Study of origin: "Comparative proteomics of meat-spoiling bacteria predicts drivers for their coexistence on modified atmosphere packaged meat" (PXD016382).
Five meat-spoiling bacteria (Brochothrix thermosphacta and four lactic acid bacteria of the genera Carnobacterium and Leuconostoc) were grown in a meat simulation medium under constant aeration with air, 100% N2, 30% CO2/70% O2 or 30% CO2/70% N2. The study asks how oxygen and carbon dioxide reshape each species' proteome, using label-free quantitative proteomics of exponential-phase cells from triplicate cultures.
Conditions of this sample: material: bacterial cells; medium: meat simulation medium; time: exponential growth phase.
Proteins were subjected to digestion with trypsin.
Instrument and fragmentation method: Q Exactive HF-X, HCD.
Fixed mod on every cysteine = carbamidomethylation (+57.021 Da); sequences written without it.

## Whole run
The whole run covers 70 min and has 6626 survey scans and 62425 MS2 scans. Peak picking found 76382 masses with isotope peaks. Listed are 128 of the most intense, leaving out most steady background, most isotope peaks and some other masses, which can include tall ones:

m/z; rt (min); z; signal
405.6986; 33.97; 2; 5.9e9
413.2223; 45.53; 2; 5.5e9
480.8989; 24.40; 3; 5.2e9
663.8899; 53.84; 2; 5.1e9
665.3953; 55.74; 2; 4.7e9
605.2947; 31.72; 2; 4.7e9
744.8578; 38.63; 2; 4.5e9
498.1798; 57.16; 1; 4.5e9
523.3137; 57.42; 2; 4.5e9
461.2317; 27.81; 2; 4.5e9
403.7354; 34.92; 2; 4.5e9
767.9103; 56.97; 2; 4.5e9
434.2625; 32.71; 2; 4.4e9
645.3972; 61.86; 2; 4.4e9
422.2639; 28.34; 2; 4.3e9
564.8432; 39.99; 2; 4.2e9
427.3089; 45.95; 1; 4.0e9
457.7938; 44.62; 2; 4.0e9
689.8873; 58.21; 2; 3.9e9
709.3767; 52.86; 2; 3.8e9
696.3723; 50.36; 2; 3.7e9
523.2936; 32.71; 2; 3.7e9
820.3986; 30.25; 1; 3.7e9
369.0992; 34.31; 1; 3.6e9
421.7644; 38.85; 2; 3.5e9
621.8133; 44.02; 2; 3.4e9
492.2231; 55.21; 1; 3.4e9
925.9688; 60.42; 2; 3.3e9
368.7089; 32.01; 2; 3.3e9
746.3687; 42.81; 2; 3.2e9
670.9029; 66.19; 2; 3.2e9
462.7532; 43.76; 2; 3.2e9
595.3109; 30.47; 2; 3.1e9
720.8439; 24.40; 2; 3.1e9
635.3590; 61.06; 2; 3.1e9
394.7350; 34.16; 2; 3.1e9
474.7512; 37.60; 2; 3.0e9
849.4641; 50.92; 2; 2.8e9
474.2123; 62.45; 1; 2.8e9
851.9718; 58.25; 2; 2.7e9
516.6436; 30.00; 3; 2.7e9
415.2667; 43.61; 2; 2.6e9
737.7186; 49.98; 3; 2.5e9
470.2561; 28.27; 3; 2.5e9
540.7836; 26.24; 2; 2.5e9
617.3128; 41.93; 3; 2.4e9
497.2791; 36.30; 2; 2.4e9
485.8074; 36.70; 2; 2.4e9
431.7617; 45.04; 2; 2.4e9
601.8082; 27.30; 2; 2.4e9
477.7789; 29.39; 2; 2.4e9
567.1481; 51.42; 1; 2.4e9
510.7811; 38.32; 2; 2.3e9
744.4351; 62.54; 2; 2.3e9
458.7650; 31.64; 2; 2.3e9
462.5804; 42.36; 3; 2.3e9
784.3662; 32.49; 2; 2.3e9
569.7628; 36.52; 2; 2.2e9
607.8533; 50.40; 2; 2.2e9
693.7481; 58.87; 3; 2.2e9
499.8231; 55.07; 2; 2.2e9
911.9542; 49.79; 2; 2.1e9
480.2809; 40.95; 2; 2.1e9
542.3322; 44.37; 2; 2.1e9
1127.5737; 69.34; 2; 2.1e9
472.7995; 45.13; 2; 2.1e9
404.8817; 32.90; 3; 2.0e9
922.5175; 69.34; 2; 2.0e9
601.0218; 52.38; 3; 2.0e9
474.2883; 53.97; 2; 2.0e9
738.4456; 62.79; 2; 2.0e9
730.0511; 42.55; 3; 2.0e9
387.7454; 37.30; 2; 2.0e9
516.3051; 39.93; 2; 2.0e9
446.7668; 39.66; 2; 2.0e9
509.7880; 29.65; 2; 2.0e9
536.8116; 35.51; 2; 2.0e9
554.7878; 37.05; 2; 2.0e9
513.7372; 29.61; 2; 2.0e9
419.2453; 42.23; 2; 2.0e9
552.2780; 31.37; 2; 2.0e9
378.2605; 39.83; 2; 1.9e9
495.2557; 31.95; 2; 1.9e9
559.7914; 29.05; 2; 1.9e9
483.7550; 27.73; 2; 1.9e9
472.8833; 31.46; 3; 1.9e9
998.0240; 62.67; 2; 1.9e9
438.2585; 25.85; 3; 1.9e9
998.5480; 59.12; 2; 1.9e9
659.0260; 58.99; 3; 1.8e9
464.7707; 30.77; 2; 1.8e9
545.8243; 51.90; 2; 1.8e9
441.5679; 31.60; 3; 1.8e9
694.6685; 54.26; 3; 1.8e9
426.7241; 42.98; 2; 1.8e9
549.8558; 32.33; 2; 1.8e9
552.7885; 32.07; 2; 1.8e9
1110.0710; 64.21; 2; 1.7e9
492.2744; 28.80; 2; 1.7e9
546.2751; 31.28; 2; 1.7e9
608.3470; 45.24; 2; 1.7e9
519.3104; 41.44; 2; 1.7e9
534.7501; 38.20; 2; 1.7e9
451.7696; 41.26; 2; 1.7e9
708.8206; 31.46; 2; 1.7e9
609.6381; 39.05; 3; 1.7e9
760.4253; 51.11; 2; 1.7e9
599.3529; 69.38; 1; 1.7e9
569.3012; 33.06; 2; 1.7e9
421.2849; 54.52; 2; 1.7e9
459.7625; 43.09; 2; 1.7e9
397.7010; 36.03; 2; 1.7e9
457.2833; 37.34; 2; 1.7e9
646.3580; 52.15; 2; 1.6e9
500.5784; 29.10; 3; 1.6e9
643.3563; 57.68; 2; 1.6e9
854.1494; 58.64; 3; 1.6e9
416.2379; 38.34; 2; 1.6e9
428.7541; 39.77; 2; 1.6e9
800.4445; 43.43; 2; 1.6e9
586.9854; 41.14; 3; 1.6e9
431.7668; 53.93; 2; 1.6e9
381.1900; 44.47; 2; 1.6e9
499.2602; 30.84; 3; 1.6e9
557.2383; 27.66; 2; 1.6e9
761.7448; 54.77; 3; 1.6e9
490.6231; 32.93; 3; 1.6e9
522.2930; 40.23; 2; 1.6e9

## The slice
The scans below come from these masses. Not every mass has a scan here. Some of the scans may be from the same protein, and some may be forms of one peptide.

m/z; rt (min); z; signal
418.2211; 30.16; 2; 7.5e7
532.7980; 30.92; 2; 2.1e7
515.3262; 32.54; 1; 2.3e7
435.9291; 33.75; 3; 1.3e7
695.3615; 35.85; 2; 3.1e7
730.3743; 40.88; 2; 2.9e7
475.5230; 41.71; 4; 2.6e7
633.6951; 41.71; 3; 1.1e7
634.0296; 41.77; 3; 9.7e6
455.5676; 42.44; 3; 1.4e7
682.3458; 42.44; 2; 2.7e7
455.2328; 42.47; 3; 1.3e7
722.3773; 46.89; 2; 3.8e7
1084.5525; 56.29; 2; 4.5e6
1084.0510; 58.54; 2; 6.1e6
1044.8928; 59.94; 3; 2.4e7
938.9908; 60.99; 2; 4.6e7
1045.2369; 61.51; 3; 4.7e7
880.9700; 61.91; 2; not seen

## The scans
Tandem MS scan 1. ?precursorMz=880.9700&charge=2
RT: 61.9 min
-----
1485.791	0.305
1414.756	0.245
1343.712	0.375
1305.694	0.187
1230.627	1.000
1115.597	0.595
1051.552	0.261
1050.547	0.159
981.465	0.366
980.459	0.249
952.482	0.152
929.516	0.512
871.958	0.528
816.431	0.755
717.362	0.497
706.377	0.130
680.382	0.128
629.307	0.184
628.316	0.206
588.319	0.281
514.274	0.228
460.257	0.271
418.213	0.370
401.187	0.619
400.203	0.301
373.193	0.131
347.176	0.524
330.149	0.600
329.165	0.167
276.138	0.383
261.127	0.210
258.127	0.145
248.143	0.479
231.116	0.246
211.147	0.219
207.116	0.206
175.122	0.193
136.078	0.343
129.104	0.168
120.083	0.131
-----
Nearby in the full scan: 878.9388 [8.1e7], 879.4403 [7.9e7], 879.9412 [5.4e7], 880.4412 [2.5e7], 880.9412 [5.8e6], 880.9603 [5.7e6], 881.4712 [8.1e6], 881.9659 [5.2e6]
Candidates, best first: {"QFAAIDWLVEQGVER": "90%"}
Peak labels:
- 175.122: y1
- 460.257: y4
- 588.319: y5
- 717.362: y6
- 816.431: y7
- 929.516: y8
- 1115.597: y9
- 1230.627: y10
- 1343.712: y11
- 1414.756: y12
- 1485.791: y13
- 276.138: b2
- 347.176: b3
- 418.213: b4
- 258.127: b2-H2O
- 329.165: b3-H2O
- 330.149: b3-NH3
- 400.203: b4-H2O
- 401.187: b4-NH3
- 514.274: b5-NH3
- 628.316: b6-H2O
- 629.307: b6-NH3
- 248.143: a2
- 871.958: parent-H2O²⁺
- 120.083: imm. F

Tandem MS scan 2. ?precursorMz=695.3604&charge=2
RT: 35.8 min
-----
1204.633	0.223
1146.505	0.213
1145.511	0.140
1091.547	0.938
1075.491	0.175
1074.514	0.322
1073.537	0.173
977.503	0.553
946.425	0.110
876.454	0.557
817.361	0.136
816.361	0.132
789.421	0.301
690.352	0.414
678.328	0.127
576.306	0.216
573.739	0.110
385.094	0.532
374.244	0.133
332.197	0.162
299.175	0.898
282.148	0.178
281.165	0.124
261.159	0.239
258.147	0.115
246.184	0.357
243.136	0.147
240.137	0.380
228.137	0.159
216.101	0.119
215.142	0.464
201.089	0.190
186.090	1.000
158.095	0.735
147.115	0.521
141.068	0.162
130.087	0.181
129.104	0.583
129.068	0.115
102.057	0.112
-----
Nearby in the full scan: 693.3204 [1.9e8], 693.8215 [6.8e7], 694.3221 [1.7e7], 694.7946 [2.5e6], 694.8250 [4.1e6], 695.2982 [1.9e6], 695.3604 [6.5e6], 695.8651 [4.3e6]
Candidates, best first: unassigned

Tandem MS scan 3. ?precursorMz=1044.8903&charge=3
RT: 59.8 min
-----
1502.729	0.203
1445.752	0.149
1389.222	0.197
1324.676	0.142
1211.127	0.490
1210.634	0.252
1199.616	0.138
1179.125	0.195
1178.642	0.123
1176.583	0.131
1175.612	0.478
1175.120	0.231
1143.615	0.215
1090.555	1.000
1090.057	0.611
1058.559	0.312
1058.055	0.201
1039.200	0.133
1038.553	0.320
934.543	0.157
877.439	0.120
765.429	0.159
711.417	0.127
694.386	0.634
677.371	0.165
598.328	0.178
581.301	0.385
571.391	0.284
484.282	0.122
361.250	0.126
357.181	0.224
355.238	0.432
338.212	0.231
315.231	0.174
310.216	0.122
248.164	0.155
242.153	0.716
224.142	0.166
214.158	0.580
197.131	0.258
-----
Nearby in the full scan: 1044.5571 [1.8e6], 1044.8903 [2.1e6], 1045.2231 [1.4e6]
Candidates, best first: unknown

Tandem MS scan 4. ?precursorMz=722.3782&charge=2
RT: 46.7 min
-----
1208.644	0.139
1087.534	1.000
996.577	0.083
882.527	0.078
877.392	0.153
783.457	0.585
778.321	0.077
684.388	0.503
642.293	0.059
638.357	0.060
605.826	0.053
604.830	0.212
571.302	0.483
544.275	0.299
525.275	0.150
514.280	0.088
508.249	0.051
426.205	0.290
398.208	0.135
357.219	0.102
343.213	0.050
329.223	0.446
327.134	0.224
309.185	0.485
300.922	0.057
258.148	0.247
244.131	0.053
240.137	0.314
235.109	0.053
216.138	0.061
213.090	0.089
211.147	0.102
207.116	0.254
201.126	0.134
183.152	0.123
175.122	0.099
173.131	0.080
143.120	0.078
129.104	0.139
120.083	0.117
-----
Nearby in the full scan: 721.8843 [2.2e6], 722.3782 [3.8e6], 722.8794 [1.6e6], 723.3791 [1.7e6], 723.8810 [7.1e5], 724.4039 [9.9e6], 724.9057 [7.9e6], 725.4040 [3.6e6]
Candidates, best first: {"ISGVPIVNNMEDR": "99%"}
Peak labels:
- 175.122: y1
- 778.321: y6
- 877.392: y7
- 1087.534: y9
- 544.275: y9²⁺
- 201.126: b2
- 258.148: b3
- 357.219: b4
- 240.137: b3-H2O
- 173.131: a2
- 329.223: a4
- 244.131: int(SGV)

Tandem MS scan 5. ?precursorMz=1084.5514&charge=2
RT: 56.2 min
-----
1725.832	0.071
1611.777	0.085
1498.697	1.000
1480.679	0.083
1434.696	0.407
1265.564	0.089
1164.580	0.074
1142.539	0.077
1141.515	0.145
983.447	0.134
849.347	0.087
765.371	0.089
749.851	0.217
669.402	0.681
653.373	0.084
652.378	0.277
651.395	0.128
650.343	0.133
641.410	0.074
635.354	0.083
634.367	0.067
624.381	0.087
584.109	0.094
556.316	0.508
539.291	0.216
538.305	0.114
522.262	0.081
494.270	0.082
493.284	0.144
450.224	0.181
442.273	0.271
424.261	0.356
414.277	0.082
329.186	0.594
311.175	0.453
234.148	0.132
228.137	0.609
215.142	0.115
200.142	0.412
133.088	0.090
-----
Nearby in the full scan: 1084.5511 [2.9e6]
Candidates, best first: {"NITLNIPLM[Oxidation]SASMDTVTDSK with an M+1 precursor": "99%"}
Peak labels:
- 234.148: y2
- 450.224: y4
- 650.343: y6
- 765.371: y7
- 983.447: y9
- 1141.515: y11
- 1498.697: y14
- 749.851: y14²⁺
- 1611.777: y15
- 1725.832: y16
- 228.137: b2
- 329.186: b3
- 442.273: b4
- 556.316: b5
- 669.402: b6
- 1434.696: y14-CH4SO
- 1480.679: y14-H2O
- 311.175: b3-H2O
- 424.261: b4-H2O
- 538.305: b5-H2O
- 539.291: b5-NH3
- 651.395: b6-H2O
- 652.378: b6-NH3
- 200.142: a2
- 414.277: a4
- 641.410: a6
- 215.142: int(IT)

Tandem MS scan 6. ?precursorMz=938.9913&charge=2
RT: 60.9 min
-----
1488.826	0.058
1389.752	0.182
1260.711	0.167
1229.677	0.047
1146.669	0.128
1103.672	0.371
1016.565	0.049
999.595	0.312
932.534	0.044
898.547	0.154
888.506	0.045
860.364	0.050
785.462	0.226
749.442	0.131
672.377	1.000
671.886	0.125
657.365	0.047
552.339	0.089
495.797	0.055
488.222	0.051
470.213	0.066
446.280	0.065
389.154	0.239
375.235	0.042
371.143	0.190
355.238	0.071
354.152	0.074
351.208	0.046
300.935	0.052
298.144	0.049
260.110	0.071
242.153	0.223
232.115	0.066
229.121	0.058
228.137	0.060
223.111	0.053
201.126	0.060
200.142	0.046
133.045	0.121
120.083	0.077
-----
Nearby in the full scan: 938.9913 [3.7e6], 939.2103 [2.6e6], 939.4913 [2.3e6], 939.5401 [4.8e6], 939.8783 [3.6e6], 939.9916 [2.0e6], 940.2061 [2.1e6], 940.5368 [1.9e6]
Candidates, best first: {"EVCVENFTLIPEALSR": "99%"}
Peak labels:
- 446.280: y4
- 672.377: y6
- 785.462: y7
- 898.547: y8
- 999.595: y9
- 1146.669: y10
- 1260.711: y11
- 1389.752: y12
- 1488.826: y13
- 229.121: b2
- 389.154: b3
- 488.222: b4
- 371.143: b3-H2O
- 470.213: b4-H2O
- 860.364: b7-H2O
- 201.126: a2
- 232.115: int(VC-CO)
- 260.110: int(VC)
- 298.144: int(PEA)
- 120.083: imm. F
- 133.045: imm. C(cam)

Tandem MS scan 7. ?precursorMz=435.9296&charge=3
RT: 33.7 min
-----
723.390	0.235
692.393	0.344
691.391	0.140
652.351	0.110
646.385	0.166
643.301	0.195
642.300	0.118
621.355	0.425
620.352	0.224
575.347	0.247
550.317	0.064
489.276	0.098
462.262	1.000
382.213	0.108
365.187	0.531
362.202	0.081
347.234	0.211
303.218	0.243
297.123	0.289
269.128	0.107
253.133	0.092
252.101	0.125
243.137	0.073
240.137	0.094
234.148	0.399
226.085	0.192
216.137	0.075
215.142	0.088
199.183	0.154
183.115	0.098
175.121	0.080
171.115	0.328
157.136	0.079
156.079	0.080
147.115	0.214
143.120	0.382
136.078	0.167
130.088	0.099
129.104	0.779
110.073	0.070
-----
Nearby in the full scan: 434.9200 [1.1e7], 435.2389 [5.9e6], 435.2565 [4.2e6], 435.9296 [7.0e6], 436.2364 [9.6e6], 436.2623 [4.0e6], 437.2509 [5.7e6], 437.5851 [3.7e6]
Candidates, best first: {"LKELVAYADKR": "98%"}
Peak labels:
- 175.121: y1
- 303.218: y2
- 652.351: y5
- 723.390: y6
- 362.202: y6²⁺
- 234.148: b4-NH3²⁺
- 136.078: imm. Y

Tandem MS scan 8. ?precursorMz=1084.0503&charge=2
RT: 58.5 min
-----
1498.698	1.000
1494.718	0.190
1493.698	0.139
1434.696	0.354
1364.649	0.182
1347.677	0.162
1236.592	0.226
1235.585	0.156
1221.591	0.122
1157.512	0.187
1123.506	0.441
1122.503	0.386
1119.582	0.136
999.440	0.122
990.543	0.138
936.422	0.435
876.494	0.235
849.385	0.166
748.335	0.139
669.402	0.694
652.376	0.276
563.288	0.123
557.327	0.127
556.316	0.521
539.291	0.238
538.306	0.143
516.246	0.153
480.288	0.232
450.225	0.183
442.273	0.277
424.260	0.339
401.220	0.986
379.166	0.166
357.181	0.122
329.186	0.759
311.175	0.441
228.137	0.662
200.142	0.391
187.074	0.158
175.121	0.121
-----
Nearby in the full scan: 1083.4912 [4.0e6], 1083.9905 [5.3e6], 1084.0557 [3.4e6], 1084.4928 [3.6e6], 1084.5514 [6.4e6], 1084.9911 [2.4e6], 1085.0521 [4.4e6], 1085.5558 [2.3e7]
Candidates, best first: {"NITLNIPLMSASM[Oxidation]DTVTDSK": "90%"}
Peak labels:
- 450.225: y4
- 999.440: y9
- 1157.512: y11
- 1498.698: y14
- 228.137: b2
- 329.186: b3
- 442.273: b4
- 556.316: b5
- 669.402: b6
- 1434.696: y14-CH4SO
- 311.175: b3-H2O
- 424.260: b4-H2O
- 538.306: b5-H2O
- 539.291: b5-NH3
- 652.376: b6-NH3
- 200.142: a2
Apparently also in the isolation window: GLGEMDAEQLWSTTMDPER (2+, m/z 1083.49): y1 175.121, b4 357.181, y3 401.220, y4 516.246, y6 748.335, y7 849.385, y8 936.422, y9 1122.503, y10 1235.585

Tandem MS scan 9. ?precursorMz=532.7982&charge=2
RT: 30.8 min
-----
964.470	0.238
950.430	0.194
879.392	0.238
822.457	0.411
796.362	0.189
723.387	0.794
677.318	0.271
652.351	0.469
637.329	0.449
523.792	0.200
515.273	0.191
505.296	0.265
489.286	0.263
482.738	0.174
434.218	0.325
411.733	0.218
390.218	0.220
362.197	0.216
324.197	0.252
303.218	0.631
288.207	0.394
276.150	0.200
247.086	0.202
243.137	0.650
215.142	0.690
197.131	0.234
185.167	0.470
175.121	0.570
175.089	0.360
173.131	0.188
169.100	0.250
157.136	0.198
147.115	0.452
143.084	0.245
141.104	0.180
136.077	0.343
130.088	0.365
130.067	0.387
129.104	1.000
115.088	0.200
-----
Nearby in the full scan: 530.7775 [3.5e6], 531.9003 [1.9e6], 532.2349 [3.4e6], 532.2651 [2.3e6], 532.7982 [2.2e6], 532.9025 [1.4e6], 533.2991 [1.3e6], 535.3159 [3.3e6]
Relative to scan 7, this peptide measures about 241.19 Da lighter. Shared peaks include scan 7's y1, y2, y5, y6 and y6²⁺.
Candidates, best first: {"ELVAYADKR": "99%"}
Peak labels:
- 175.121: y1
- 303.218: y2
- 489.286: y4
- 652.351: y5
- 723.387: y6
- 362.197: y6²⁺
- 822.457: y7
- 411.733: y7²⁺
- 243.137: b2
- 324.197: b3-H2O
- 215.142: a2
- 523.792: parent-H2O²⁺
- 136.077: imm. Y

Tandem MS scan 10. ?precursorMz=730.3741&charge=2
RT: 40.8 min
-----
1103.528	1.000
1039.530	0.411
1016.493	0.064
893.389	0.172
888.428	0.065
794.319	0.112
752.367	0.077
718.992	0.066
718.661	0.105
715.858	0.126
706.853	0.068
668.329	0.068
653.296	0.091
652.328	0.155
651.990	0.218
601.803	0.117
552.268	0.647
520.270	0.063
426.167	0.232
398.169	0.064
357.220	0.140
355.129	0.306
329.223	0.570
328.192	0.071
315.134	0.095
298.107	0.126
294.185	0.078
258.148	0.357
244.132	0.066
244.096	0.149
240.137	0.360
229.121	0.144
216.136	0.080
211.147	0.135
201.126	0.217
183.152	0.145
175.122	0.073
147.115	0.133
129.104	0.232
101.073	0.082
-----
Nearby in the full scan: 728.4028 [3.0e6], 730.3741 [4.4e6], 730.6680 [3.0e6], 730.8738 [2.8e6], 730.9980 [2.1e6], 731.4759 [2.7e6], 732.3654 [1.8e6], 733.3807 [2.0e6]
Compared with scan 4, this peptide measures about 15.99 Da heavier. Shared peaks include scan 4's b2, b3, b4 and y1. Moved by the same mass, divided by the ion's charge: scan 4's y6 to 794.319, y7 to 893.389, y9 to 1103.528, y9²⁺ to 552.268.
Candidates, best first: {"ISGVPIVNNM[Oxidation]EDR": "99%"}
Peak labels:
- 175.122: y1
- 794.319: y6
- 893.389: y7
- 1103.528: y9
- 552.268: y9²⁺
- 601.803: y10²⁺
- 201.126: b2
- 258.148: b3
- 357.220: b4
- 1039.530: y9-CH4SO
- 520.270: y9-CH4SO²⁺
- 240.137: b3-H2O
- 329.223: a4
- 183.152: int(PI-CO)
- 211.147: int(PI)
- 244.132: int(SGV)

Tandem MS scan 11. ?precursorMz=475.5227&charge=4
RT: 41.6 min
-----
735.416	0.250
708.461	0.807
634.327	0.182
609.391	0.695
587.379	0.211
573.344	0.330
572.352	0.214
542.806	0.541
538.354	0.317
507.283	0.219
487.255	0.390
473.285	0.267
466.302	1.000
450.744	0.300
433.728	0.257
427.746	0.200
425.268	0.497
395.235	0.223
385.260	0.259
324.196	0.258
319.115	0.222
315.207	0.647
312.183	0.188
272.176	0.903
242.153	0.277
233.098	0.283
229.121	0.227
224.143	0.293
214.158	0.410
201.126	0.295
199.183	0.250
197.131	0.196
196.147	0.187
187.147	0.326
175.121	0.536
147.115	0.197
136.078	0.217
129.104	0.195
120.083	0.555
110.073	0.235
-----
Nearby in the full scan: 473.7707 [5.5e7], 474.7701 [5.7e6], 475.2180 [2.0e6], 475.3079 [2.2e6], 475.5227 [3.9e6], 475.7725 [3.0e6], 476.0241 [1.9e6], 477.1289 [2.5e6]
Candidates, best first: {"ILTHGGPSHLAIESTLPR": "90%"}
Peak labels:
- 175.121: y1
- 272.176: y2
- 385.260: y3
- 573.344: y5
- 450.744: b9²⁺
- 507.283: b10²⁺
- 542.806: b11²⁺
- 224.143: b4-H2O²⁺
- 199.183: a2
- 110.073: imm. H

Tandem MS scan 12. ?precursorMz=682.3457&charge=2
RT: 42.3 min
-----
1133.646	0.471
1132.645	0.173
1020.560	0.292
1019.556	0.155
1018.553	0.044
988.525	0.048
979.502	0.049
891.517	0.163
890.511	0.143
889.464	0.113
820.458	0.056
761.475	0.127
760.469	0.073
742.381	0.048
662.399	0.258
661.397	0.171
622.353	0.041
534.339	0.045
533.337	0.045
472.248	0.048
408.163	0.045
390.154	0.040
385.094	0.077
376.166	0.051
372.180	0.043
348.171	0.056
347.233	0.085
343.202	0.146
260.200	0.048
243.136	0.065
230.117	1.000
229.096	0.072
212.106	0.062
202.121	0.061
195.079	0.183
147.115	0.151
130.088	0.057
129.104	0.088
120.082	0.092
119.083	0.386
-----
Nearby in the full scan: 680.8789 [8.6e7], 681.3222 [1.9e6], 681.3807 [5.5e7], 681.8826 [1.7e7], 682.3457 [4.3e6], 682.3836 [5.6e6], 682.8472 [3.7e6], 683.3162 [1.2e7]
Candidates, best first: {"GGNFVFHDTELK": "90%"}
Peak labels:
- 147.115: y1
- 260.200: y2
- 742.381: y6
- 988.525: y8
- 229.096: b3
- 376.166: b4
- 129.104: y1-H2O
- 130.088: y1-NH3
- 348.171: a4
- 120.082: imm. F

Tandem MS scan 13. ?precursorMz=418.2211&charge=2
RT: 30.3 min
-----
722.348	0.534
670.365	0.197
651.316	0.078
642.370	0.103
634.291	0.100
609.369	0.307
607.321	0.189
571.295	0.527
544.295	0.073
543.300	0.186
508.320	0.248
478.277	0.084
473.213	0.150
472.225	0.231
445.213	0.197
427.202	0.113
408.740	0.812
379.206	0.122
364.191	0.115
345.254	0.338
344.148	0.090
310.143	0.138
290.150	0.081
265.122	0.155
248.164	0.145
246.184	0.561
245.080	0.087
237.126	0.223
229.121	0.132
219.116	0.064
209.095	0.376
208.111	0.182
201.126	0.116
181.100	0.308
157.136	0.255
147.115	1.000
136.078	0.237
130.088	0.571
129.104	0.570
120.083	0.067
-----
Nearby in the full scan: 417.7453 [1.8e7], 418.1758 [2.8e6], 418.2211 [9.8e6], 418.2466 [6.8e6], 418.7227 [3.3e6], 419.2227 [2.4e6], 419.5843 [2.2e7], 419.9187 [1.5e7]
Candidates, best first: {"IDEVMTK": "99%"}
Peak labels:
- 147.115: y1
- 248.164: y2
- 379.206: y3
- 478.277: y4
- 607.321: y5
- 722.348: y6
- 229.121: b2
- 129.104: y1-H2O
- 130.088: y1-NH3
- 201.126: a2
- 344.148: int(DEV)

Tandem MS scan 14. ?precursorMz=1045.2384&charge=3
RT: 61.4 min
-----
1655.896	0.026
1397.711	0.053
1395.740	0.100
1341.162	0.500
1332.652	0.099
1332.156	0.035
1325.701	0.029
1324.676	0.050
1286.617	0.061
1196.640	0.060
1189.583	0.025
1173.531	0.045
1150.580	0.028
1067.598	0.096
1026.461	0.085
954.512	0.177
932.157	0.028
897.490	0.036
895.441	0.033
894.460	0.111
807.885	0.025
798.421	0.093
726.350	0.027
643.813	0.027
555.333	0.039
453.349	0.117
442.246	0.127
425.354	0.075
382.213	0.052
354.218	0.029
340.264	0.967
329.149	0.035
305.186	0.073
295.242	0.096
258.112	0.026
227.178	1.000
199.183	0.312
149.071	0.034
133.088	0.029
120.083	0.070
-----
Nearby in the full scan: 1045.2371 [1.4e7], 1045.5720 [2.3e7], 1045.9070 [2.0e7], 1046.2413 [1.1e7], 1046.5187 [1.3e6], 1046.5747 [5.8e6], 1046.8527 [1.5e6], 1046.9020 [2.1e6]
Candidates, best first: {"IIILPGGGITNENADFIAQELGVNEIHGTK": "99%"}
Peak labels:
- 305.186: y3
- 442.246: y4
- 555.333: y5
- 798.421: y7
- 897.490: y8
- 954.512: y9
- 1067.598: y10
- 1196.640: y11
- 1395.740: y13
- 1655.896: y15
- 1150.580: y21²⁺
- 1397.711: y27²⁺
- 227.178: b2
- 340.264: b3
- 453.349: b4
- 199.183: a2
- 425.354: a4
- 258.112: int(QE)
- 329.149: int(AQE)
- 382.213: int(PGGGI)
- 120.083: imm. F

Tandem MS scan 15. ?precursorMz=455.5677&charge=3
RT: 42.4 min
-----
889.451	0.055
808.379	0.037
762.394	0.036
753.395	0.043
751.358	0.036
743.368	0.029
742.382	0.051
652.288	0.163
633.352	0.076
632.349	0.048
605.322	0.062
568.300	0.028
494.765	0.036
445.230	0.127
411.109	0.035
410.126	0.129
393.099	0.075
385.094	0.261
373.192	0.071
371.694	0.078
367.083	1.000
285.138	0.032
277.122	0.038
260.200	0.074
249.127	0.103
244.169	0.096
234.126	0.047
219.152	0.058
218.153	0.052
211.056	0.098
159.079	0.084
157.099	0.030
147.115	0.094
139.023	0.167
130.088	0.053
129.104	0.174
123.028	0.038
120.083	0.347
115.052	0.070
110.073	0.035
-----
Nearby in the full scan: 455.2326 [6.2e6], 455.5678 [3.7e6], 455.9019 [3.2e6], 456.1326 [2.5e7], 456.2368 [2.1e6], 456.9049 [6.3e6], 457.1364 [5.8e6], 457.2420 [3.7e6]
Candidates, best first: {"GGNFVFHDTELK with an M+1 precursor": "99%"}
Peak labels:
- 147.115: y1
- 260.200: y2
- 605.322: y5
- 742.382: y6
- 371.694: y6²⁺
- 889.451: y7
- 445.230: y7²⁺
- 494.765: y8²⁺
- 568.300: y9²⁺
- 115.052: b2
- 129.104: y1-H2O
- 130.088: y1-NH3
- 110.073: imm. H
- 120.083: imm. F

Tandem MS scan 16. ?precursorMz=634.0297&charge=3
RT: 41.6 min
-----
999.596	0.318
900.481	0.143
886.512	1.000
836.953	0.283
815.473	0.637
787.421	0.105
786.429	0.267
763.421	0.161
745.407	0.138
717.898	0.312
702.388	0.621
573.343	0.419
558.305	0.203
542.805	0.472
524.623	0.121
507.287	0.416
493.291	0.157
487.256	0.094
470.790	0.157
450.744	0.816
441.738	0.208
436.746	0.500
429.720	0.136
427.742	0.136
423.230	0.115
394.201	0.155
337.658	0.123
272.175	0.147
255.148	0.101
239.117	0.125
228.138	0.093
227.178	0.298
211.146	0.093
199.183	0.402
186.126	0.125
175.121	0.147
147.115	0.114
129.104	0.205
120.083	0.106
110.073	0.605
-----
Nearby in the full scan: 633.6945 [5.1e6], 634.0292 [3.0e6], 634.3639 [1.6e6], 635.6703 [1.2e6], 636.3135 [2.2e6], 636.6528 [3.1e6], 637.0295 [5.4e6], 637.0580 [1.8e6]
Candidates, best first: {"ILTHGGPSHLAIESTLPR with an M+1 precursor": "99%"}
Peak labels:
- 175.121: y1
- 272.175: y2
- 573.343: y5
- 702.388: y6
- 815.473: y7
- 886.512: y8
- 999.596: y9
- 717.898: y14²⁺
- 786.429: y15²⁺
- 524.623: y15³⁺
- 836.953: y16²⁺
- 558.305: y16³⁺
- 227.178: b2
- 763.421: b8
- 900.481: b9
- 450.744: b9²⁺
- 507.287: b10²⁺
- 542.805: b11²⁺
- 255.148: y2-NH3
- 745.407: b8-H2O
- 441.738: b9-H2O²⁺
- 199.183: a2
- 211.146: int(LP)
- 239.117: int(TH)
- 110.073: imm. H

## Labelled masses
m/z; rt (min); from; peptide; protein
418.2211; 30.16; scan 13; IDEVMTK; guaB
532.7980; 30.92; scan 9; ELVAYADKR; cutC
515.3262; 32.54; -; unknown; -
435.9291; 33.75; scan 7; LKELVAYADKR; cutC
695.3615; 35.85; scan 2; unknown; -
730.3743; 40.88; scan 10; ISGVPIVNNM[Oxidation]EDR; guaB
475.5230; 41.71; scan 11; ILTHGGPSHLAIESTLPR; cutC
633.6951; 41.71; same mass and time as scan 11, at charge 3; ILTHGGPSHLAIESTLPR; cutC
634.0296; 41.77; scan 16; ILTHGGPSHLAIESTLPR with an M+1 precursor; cutC
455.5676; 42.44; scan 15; GGNFVFHDTELK with an M+1 precursor; cutC
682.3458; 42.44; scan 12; GGNFVFHDTELK; cutC
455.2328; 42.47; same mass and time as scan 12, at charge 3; GGNFVFHDTELK; cutC
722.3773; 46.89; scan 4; ISGVPIVNNMEDR; guaB
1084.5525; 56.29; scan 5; NITLNIPLM[Oxidation]SASMDTVTDSK with an M+1 precursor; guaB
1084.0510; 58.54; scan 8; NITLNIPLMSASM[Oxidation]DTVTDSK; guaB
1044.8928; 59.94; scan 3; unknown; -
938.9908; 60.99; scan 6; EVCVENFTLIPEALSR; cutC
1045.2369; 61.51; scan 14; IIILPGGGITNENADFIAQELGVNEIHGTK; cutC
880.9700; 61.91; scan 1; QFAAIDWLVEQGVER; cutC

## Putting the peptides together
- Scans 1, 6, 7, 9, 11, 12, 14, 15 and 16: 7 peptides of PF03932 family protein CutC (cutC, A0AAW9JT84). These scans cover residues 5-20, 65-76 and 135-208 of its 213 residues.
- Scans 4, 5, 8, 10 and 13: 3 peptides of Inosine-5'-monophosphate dehydrogenase (guaB, A0AAW9K2J8). These scans cover residues 41-60, 122-134 and 155-161 of its 493 residues.